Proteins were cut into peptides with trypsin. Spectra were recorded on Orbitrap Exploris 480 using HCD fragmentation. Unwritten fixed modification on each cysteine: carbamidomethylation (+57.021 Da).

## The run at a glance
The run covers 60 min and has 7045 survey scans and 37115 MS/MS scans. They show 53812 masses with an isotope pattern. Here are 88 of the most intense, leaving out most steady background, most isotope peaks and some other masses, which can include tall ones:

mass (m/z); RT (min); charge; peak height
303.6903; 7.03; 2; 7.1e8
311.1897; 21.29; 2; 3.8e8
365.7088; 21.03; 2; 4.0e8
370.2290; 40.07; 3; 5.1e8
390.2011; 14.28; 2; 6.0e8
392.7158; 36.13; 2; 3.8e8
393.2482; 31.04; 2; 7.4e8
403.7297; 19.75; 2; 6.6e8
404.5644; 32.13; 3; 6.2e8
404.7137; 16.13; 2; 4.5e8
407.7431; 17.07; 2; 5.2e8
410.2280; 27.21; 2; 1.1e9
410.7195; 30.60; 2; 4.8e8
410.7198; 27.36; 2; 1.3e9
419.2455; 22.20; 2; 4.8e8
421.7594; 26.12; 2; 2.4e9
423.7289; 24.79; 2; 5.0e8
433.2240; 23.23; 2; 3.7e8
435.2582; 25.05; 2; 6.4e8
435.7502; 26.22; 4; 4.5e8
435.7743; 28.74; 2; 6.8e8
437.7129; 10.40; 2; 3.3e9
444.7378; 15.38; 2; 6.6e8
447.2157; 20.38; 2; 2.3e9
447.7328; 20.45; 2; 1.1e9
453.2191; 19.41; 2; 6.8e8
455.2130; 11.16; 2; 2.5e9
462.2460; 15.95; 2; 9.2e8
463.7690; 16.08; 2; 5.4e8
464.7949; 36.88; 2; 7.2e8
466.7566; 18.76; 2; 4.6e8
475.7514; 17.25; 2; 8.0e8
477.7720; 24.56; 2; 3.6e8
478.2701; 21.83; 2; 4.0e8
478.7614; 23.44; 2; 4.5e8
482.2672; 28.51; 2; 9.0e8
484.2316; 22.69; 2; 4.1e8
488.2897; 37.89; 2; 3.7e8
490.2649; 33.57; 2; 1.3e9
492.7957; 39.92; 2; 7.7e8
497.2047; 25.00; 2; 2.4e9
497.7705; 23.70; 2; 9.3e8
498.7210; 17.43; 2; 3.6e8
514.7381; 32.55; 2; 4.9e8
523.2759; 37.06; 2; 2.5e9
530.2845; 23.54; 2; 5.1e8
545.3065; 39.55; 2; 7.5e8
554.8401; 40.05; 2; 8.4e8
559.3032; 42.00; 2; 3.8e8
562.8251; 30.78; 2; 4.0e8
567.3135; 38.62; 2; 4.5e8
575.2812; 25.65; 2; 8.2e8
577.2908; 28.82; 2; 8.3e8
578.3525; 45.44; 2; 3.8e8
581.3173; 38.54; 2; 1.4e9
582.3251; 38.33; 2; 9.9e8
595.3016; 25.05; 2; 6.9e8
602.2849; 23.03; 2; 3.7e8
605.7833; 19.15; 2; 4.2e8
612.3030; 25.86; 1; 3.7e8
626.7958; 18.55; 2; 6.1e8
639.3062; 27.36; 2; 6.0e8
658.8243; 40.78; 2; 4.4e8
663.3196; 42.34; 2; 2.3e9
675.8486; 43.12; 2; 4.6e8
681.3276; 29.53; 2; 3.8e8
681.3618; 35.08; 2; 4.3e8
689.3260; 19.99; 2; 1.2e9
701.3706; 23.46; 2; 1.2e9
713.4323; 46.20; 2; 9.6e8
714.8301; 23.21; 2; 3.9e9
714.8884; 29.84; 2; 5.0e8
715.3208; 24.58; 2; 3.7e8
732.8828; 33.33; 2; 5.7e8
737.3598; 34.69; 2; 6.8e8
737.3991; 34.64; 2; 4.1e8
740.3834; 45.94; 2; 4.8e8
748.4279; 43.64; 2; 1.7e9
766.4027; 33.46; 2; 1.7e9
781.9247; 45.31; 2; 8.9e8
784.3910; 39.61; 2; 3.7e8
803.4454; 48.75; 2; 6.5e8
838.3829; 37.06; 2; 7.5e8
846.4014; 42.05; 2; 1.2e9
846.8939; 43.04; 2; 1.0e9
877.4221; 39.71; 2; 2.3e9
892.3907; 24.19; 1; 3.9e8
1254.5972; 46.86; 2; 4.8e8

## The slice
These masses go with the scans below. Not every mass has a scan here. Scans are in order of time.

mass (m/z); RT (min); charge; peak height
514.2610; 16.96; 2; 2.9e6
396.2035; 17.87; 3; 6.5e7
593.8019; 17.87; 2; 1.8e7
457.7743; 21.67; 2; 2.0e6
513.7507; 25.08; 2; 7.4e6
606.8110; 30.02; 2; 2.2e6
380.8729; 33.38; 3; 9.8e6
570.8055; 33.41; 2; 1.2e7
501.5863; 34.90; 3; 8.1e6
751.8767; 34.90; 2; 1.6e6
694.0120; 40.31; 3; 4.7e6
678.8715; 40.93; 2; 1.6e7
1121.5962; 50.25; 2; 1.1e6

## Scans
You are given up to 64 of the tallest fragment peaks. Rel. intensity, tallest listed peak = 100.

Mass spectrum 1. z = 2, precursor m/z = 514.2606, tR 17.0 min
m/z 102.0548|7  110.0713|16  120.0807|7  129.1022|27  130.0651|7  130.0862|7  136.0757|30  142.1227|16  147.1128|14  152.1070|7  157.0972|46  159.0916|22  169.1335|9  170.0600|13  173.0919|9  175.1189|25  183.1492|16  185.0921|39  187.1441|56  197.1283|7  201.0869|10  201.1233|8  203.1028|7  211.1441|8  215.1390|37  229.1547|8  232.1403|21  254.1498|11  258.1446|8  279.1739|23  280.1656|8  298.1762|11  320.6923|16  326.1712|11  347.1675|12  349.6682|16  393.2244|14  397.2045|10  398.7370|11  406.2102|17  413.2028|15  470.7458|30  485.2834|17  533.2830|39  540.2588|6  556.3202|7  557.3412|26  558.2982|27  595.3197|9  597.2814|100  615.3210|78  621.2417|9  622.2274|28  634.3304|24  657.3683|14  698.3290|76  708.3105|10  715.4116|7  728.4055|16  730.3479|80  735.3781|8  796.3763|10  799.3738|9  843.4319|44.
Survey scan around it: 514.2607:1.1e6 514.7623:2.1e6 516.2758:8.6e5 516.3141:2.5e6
Fragment assignments:
  175.1189 y1 +R
  232.1403 y2 +G
  558.2982 y6
  615.3210 y7 +G
  730.3479 y8 +D
  843.4319 y9 +L
  470.7458 y10^2 +P
  185.0921 b2 +SP
  298.1762 b3 +L
  413.2028 b4 +D
  796.3763 b9
  280.1656 b3-18
  157.0972 a2
  326.1712 internal PLD
Candidate: SPLDGPATGGR, probability 99%

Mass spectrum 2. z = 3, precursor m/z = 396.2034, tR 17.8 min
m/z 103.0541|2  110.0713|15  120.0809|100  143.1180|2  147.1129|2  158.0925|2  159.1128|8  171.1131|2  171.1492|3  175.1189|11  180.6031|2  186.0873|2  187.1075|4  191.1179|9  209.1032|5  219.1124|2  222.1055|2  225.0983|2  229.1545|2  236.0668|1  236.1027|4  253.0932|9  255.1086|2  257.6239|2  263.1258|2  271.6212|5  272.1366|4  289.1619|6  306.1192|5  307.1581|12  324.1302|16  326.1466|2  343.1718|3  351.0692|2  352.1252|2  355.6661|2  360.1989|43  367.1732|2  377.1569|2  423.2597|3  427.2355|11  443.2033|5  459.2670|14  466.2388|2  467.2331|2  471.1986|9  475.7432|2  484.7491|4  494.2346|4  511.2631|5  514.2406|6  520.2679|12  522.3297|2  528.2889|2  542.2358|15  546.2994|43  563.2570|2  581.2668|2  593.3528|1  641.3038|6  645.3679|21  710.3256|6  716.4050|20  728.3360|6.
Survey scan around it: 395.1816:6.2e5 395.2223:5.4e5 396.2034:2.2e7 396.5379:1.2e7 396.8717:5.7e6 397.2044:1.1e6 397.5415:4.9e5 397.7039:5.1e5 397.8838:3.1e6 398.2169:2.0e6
Fragment assignments:
  175.1189 y1 +R
  289.1619 y2 +N
  360.1989 y3 +A
  180.6031 y3^2
  459.2670 y4 +V
  546.2994 y5 +S
  645.3679 y6 +V
  716.4050 y7 +A
  427.2355 y8^2 +H
  484.7491 y9^2 +D
  520.2679 y10^2 +A
  219.1124 b2 +FA
  471.1986 b4 +DH
  236.1027 b4^2
  542.2358 b5 +A
  271.6212 b5^2
  641.3038 b6 +V
  728.3360 b7 +S
  158.0925 y1-17
  272.1366 y2-17
  343.1718 y3-17
  528.2889 y5-18
  475.7432 y9-18^2
  511.2631 y10-18^2
  710.3256 b7-18
  355.6661 b7-18^2
  191.1179 a2
  443.2033 a4
  514.2406 a5
  143.1180 internal AV-28
  159.1128 internal VS-28
  171.1131 internal AV
  186.0873 internal AN
  187.1075 internal VS
  209.1032 internal HA
  225.0983 internal DH-28
  253.0932 internal DH
  324.1302 internal ADH
  110.0713 Imm-H
  120.0809 Imm-F
Candidate: FADHAVSVANR, probability 99%

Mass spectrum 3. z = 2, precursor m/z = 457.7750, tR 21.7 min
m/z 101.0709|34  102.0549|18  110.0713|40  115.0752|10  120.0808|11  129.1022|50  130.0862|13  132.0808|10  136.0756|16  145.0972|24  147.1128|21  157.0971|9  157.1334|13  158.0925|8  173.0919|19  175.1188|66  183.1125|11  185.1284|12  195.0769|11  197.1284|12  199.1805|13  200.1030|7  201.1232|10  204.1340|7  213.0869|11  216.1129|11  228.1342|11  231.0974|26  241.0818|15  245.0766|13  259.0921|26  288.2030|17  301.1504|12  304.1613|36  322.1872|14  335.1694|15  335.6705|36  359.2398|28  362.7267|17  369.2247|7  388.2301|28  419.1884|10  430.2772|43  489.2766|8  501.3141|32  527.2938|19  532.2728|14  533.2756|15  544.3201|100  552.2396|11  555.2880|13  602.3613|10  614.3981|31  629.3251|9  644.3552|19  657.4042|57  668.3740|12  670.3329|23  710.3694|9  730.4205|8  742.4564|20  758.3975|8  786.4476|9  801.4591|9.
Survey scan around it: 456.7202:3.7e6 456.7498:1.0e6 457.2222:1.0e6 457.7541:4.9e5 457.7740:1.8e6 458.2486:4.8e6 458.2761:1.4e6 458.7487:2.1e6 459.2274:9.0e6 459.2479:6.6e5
Fragment assignments:
  175.1188 y1 +R
  388.2301 y4 +AAA
  501.3141 y5 +I
  614.3981 y6 +L
  742.4564 y7 +Q
  173.0919 b2 +TA
  301.1504 b3 +Q
  158.0925 y1-17
  145.0972 a2
  101.0709 Imm-Q
Candidate: TAQLIAAAR, probability 90% / KELANAIR, probability 5%
Likely also present: EEINAALR, charge 2, m/z 458.25; its peaks: b2 259.0921, y2 288.2030, y3 359.2398, y4 430.2772, y5 544.3201, y6 657.4042, y7 786.4476

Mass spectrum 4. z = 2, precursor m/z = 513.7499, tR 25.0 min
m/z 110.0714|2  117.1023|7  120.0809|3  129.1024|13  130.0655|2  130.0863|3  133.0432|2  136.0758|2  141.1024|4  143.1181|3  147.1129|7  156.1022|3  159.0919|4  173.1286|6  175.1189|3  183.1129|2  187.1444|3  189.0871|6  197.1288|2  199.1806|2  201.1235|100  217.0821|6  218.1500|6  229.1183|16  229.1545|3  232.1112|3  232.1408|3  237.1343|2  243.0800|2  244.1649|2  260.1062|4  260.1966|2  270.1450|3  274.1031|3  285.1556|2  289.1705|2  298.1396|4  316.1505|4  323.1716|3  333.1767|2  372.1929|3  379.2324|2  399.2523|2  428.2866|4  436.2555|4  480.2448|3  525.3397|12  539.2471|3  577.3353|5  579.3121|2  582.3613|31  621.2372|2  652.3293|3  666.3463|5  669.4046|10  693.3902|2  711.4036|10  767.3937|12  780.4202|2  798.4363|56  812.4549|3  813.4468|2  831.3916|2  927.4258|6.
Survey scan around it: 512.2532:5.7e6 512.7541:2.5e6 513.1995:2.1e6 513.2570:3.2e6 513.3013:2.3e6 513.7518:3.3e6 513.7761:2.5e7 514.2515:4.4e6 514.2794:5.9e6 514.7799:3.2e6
Fragment assignments:
  147.1129 y1 +K
  218.1500 y2 +A
  333.1767 y3 +D
  480.2448 y4 +F
  579.3121 y5 +V
  666.3463 y6 +S
  767.3937 y7 +T
  927.4258 y8 +C
  260.1062 b2 +VC
  129.1024 y1-18
  130.0863 y1-17
  201.1235 y2-17
  316.1505 y3-17
  232.1112 a2
  120.0809 Imm-F
  133.0432 Imm-C(cam)
Candidate: VCTSVFDAK, probability 99%

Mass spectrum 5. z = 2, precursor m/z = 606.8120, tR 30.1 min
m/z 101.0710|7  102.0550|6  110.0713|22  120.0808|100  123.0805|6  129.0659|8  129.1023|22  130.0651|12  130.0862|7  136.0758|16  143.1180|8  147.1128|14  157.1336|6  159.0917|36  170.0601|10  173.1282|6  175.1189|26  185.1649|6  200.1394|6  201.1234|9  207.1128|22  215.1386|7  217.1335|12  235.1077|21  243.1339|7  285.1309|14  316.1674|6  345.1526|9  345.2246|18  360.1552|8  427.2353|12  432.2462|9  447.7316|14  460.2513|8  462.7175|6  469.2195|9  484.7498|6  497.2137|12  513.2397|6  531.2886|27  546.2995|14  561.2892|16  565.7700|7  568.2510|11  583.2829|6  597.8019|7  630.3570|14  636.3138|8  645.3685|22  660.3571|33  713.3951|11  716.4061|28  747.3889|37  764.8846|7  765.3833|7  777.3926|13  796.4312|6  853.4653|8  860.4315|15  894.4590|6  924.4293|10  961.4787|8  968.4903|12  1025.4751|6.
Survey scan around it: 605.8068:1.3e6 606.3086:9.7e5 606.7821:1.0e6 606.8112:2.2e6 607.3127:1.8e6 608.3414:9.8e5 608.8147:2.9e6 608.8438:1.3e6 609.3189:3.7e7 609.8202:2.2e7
Compared with scan 2, the neutral mass is about 26.02 Da heavier. The peaks in common include that scan's y1, y5, y6, y7, y8^2 and y9^2. Moved by the same mass: scan 2's b4 to 497.2137, b5 to 568.2510.
Fragment assignments:
  175.1189 y1 +R
  546.2995 y5
  645.3685 y6 +V
  716.4061 y7 +A
  853.4653 y8 +H
  427.2353 y8^2
  968.4903 y9 +D
  484.7498 y9^2
  360.1552 b3 +(+26.02)-FAD
  497.2137 b4 +H
  568.2510 b5 +A
  217.1335 a2
  469.2195 a4
  597.8019 precursor-18^2
  110.0713 Imm-H
  120.0808 Imm-F
Candidate: (+26.02)-FADHAVSVANR, probability 85% / something else, probability 15%

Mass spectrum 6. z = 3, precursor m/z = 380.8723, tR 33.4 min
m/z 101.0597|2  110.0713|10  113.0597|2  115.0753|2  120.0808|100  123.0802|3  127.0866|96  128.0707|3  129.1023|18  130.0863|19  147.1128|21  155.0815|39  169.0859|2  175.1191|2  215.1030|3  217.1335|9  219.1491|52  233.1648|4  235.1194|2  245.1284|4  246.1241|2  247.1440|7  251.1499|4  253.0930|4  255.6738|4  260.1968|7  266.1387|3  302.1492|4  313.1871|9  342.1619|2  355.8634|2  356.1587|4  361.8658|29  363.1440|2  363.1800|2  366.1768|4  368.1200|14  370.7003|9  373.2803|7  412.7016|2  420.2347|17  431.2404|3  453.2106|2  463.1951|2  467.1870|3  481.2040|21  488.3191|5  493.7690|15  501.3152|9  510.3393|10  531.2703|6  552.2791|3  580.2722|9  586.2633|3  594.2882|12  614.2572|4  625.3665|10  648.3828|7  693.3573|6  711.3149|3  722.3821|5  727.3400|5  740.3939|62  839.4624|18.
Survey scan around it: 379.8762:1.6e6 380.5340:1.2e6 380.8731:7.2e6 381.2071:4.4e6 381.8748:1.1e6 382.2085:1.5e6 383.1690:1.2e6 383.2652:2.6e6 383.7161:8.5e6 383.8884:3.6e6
Fragment assignments:
  147.1128 y1 +K
  260.1968 y2 +I
  373.2803 y3 +L
  510.3393 y4 +H
  255.6738 y4^2
  625.3665 y5 +D
  313.1871 y5^2
  740.3939 y6 +D
  370.7003 y6^2
  839.4624 y7 +V
  420.2347 y7^2
  493.7690 y8^2 +F
  361.8658 y9^3 +P
  155.0815 b2 +GP
  302.1492 b3 +F
  129.1023 y1-18
  130.0863 y1-17
  722.3821 y6-18
  127.0866 a2
  215.1030 internal VD
  217.1335 internal PF-28
  219.1491 internal FV-28
  245.1284 internal PF
  247.1440 internal FV
  251.1499 internal HL
  253.0930 internal DH
  366.1768 internal DHL
  368.1200 internal DDH
  467.1870 internal VDDH
  481.2040 internal DDHL
  711.3149 internal PFVDDH
  110.0713 Imm-H
  120.0808 Imm-F
Candidate: GPFVDDHLIK, probability 99%

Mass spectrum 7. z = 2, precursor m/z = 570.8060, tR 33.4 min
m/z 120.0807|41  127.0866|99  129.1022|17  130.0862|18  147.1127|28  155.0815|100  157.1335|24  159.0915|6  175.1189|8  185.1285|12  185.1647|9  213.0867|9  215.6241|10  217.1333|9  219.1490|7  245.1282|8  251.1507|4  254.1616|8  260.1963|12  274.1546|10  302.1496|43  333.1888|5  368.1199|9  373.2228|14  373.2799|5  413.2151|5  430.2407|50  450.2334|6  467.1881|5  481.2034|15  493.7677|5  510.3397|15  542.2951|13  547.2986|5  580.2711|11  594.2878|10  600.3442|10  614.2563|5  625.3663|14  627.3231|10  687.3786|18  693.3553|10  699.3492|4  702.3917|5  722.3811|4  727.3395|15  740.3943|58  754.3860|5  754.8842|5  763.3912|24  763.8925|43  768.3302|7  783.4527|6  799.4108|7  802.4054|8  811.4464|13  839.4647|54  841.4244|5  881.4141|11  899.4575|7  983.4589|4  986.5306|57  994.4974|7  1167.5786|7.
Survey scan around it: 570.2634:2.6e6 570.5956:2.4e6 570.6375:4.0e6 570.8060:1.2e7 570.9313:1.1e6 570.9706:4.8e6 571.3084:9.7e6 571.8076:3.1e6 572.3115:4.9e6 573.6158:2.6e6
The same neutral mass as scan 6, in a different charge state and at about the same time. Shared peaks include scan 6's y1, y2, y3, y4, y5, y6, y7 and y8^2.
Fragment assignments:
  147.1127 y1 +K
  260.1963 y2 +I
  373.2799 y3 +L
  510.3397 y4 +H
  625.3663 y5 +D
  740.3943 y6 +D
  839.4647 y7 +V
  986.5306 y8 +F
  493.7677 y8^2
  542.2951 y9^2 +P
  155.0815 b2 +GP
  302.1496 b3 +F
  768.3302 b7
  881.4141 b8 +L
  994.4974 b9 +I
  129.1022 y1-18
  130.0862 y1-17
  722.3811 y6-18
  127.0866 a2
  274.1546 a3
  217.1333 internal PF-28
  245.1282 internal PF
  251.1507 internal HL
  368.1199 internal DDH
  467.1881 internal VDDH
  481.2034 internal DDHL
  120.0807 Imm-F
Candidate: GPFVDDHLIK, probability 99%

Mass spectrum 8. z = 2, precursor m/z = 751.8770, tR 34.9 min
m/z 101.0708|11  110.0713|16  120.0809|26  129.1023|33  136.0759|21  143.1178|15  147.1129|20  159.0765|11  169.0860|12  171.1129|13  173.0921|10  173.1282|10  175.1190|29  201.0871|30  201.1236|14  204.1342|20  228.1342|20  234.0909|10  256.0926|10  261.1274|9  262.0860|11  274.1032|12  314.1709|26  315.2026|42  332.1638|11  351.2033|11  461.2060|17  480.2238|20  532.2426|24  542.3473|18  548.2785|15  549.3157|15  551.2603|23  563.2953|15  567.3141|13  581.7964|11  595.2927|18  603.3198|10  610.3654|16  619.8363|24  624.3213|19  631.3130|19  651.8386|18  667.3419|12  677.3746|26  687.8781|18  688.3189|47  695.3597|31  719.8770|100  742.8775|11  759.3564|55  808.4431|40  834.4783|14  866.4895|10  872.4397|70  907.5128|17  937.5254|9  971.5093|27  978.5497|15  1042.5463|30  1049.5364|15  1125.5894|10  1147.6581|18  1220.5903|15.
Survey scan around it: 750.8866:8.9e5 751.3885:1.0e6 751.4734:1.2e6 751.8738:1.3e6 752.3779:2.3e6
Fragment assignments:
  175.1190 y1 +R
  480.2238 y4 +GM(+15.99)T
  551.2603 y5 +A
  688.3189 y6 +H
  759.3564 y7 +A
  872.4397 y8 +L
  971.5093 y9 +V
  1042.5463 y10 +A
  595.2927 y11^2 +M(+15.99)
  651.8386 y12^2 +L
  201.0871 b2 +AE
  314.1709 b3 +L
  461.2060 b4 +M(+15.99)
  532.2426 b5 +A
  631.3130 b6 +V
  624.3213 y6-64
  695.3597 y7-64
  808.4431 y8-64
  907.5128 y9-64
  978.5497 y10-64
  1125.5894 y11-64
  563.2953 y11-64^2
  619.8363 y12-64^2
  567.3141 b6-64
  173.0921 a2
  603.3198 a6
  719.8770 precursor-64^2
  742.8775 precursor-18^2
  332.1638 internal LM(+15.99)A
  110.0713 Imm-H
Candidate: AELM(+15.99)AVLAHAGM(+15.99)TR, probability 99%

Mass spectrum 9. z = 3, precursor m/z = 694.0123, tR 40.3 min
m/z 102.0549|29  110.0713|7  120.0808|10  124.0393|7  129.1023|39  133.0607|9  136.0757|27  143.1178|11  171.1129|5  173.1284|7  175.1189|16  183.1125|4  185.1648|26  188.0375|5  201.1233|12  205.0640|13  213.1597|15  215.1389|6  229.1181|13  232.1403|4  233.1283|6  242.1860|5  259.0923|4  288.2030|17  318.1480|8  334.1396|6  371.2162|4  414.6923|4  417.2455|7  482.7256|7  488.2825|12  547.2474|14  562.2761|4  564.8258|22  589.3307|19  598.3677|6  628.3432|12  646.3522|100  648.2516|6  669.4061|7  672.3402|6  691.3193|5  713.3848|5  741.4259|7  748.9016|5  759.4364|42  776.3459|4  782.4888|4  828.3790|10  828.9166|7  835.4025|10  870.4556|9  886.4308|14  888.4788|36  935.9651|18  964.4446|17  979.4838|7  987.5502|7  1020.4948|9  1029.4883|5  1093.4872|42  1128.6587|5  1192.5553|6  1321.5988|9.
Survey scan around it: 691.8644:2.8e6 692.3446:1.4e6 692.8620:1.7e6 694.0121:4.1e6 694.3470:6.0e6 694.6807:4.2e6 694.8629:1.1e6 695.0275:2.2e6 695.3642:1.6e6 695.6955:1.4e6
Fragment assignments:
  175.1189 y1 +R
  288.2030 y2 +I
  417.2455 y3 +E
  488.2825 y4 +A
  589.3307 y5 +T
  646.3522 y6 +G
  759.4364 y7 +L
  888.4788 y8 +E
  987.5502 y9 +V
  205.0640 b2 +GM(+15.99)
  318.1480 b3 +L
  672.3402 b6 +KPE
  835.4025 b7 +Y
  964.4446 b8 +E
  482.7256 b8^2
  1093.4872 b9 +E
  547.2474 b9^2
  1192.5553 b10 +V
  1321.5988 b11 +E
  628.3432 y6-18
  741.4259 y7-18
  371.2162 y7-18^2
  1029.4883 b9-64
  143.1178 internal LG-28
  171.1129 internal LG
  201.1233 internal EV-28
  229.1181 internal EV
  242.1860 internal LK
  259.0923 internal EE
  648.2516 internal PEYEE
  102.0549 Imm-E
  136.0757 Imm-Y
Candidate: GM(+15.99)LKPEYEEVELGTAEIR, probability 99%

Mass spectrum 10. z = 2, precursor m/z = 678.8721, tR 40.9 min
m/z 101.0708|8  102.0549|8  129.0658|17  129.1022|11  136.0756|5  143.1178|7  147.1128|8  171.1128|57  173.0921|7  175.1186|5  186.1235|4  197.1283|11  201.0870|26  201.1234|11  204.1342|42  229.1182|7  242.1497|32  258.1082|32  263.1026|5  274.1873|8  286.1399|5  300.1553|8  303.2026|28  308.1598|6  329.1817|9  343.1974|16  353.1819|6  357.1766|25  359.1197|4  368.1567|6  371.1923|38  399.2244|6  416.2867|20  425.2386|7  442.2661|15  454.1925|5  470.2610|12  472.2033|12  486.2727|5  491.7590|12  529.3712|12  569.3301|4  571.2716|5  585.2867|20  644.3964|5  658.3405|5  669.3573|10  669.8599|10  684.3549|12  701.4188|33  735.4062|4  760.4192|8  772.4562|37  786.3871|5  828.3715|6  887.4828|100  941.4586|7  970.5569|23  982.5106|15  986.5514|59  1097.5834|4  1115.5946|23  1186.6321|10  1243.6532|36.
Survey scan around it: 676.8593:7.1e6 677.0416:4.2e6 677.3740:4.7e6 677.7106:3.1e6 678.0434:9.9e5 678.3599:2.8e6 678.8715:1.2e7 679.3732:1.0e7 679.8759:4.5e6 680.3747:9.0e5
Fragment assignments:
  147.1128 y1 +K
  204.1342 y2 +G
  303.2026 y3 +V
  416.2867 y4 +L
  529.3712 y5 +I
  644.3964 y6 +D
  701.4188 y7 +G
  772.4562 y8 +A
  887.4828 y9 +D
  986.5514 y10 +V
  1115.5946 y11 +E
  1186.6321 y12 +A
  1243.6532 y13 +G
  171.1128 b2 +IG
  242.1497 b3 +A
  371.1923 b4 +E
  470.2610 b5 +V
  585.2867 b6 +D
  828.3715 b9 +AGD
  941.4586 b10 +I
  129.1022 y1-18
  186.1235 y2-18
  1097.5834 y11-18
  353.1819 b4-18
  143.1178 a2
  343.1974 a4
  442.2661 a5
  669.8599 precursor-18^2
  101.0708 internal GA-28
  129.0658 internal GA
  173.0921 internal AE-28
  201.0870 internal AE
  201.1234 internal EV-28
  229.1182 internal EV
  258.1082 internal GAE
  286.1399 internal VDA
  300.1553 internal AEV
  357.1766 internal GAEV
  359.1197 internal DAGD
  399.2244 internal GDIL
  102.0549 Imm-E
Candidate: IGAEVDAGDILVGK, probability 99%

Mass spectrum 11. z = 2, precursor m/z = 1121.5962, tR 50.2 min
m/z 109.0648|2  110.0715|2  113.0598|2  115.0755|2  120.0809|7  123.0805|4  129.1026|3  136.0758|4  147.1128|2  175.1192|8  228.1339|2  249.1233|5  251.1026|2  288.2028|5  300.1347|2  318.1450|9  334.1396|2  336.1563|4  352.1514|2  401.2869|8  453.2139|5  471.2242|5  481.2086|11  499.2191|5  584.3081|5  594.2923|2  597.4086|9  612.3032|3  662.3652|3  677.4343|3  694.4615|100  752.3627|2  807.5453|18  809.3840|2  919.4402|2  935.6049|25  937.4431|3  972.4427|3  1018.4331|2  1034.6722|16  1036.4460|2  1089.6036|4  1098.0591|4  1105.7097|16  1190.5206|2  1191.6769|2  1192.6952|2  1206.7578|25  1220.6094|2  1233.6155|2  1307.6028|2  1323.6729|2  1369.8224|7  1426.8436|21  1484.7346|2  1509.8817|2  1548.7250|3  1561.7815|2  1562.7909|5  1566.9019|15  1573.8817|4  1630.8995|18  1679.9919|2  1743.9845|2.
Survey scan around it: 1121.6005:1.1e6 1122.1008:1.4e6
Fragment assignments:
  175.1192 y1 +R
  288.2028 y2 +L
  401.2869 y3 +I
  597.4086 y5 +PV
  694.4615 y6 +P
  807.5453 y7 +L
  935.6049 y8 +Q
  1034.6722 y9 +V
  1105.7097 y10 +A
  1206.7578 y11 +T
  1369.8224 y12 +Y
  1426.8436 y13 +G
  1573.8817 y14 +M(+15.99)
  1630.8995 y15 +G
  1743.9845 y16 +I
  249.1233 b2 +FT
  336.1563 b3 +S
  499.2191 b4 +Y
  612.3032 b5 +I
  1036.4460 b9
  1307.6028 b12 +TAV
  677.4343 y6-17
  1509.8817 y14-64
  1566.9019 y15-64
  1679.9919 y16-64
  318.1450 b3-18
  481.2086 b4-18
  594.2923 b5-18
  752.3627 b7-64
  809.3840 b8-64
  972.4427 b9-64
  1018.4331 b9-18
  1190.5206 b11-18
  1484.7346 b14-64
  471.2242 a4
  584.3081 a5
  1089.6036 precursor-64^2
  228.1339 internal VQ
  251.1026 internal SY
  334.1396 internal TSY-18
  352.1514 internal TSY
  120.0809 Imm-F
  136.0758 Imm-Y
Candidate: FTSYIGM(+15.99)GYTAVQLPPVILR, probability 99%

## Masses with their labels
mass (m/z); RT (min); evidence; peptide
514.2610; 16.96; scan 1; SPLDGPATGGR
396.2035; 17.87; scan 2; FADHAVSVANR
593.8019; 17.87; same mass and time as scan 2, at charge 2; FADHAVSVANR
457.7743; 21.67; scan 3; TAQLIAAAR
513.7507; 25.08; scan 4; VCTSVFDAK
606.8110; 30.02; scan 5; (+26.02)-FADHAVSVANR
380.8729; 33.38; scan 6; GPFVDDHLIK
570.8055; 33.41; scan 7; GPFVDDHLIK
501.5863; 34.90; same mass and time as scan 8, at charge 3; AELM(+15.99)AVLAHAGM(+15.99)TR
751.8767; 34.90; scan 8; AELM(+15.99)AVLAHAGM(+15.99)TR
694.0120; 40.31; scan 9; GM(+15.99)LKPEYEEVELGTAEIR
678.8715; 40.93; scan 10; IGAEVDAGDILVGK
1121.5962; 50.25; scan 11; FTSYIGM(+15.99)GYTAVQLPPVILR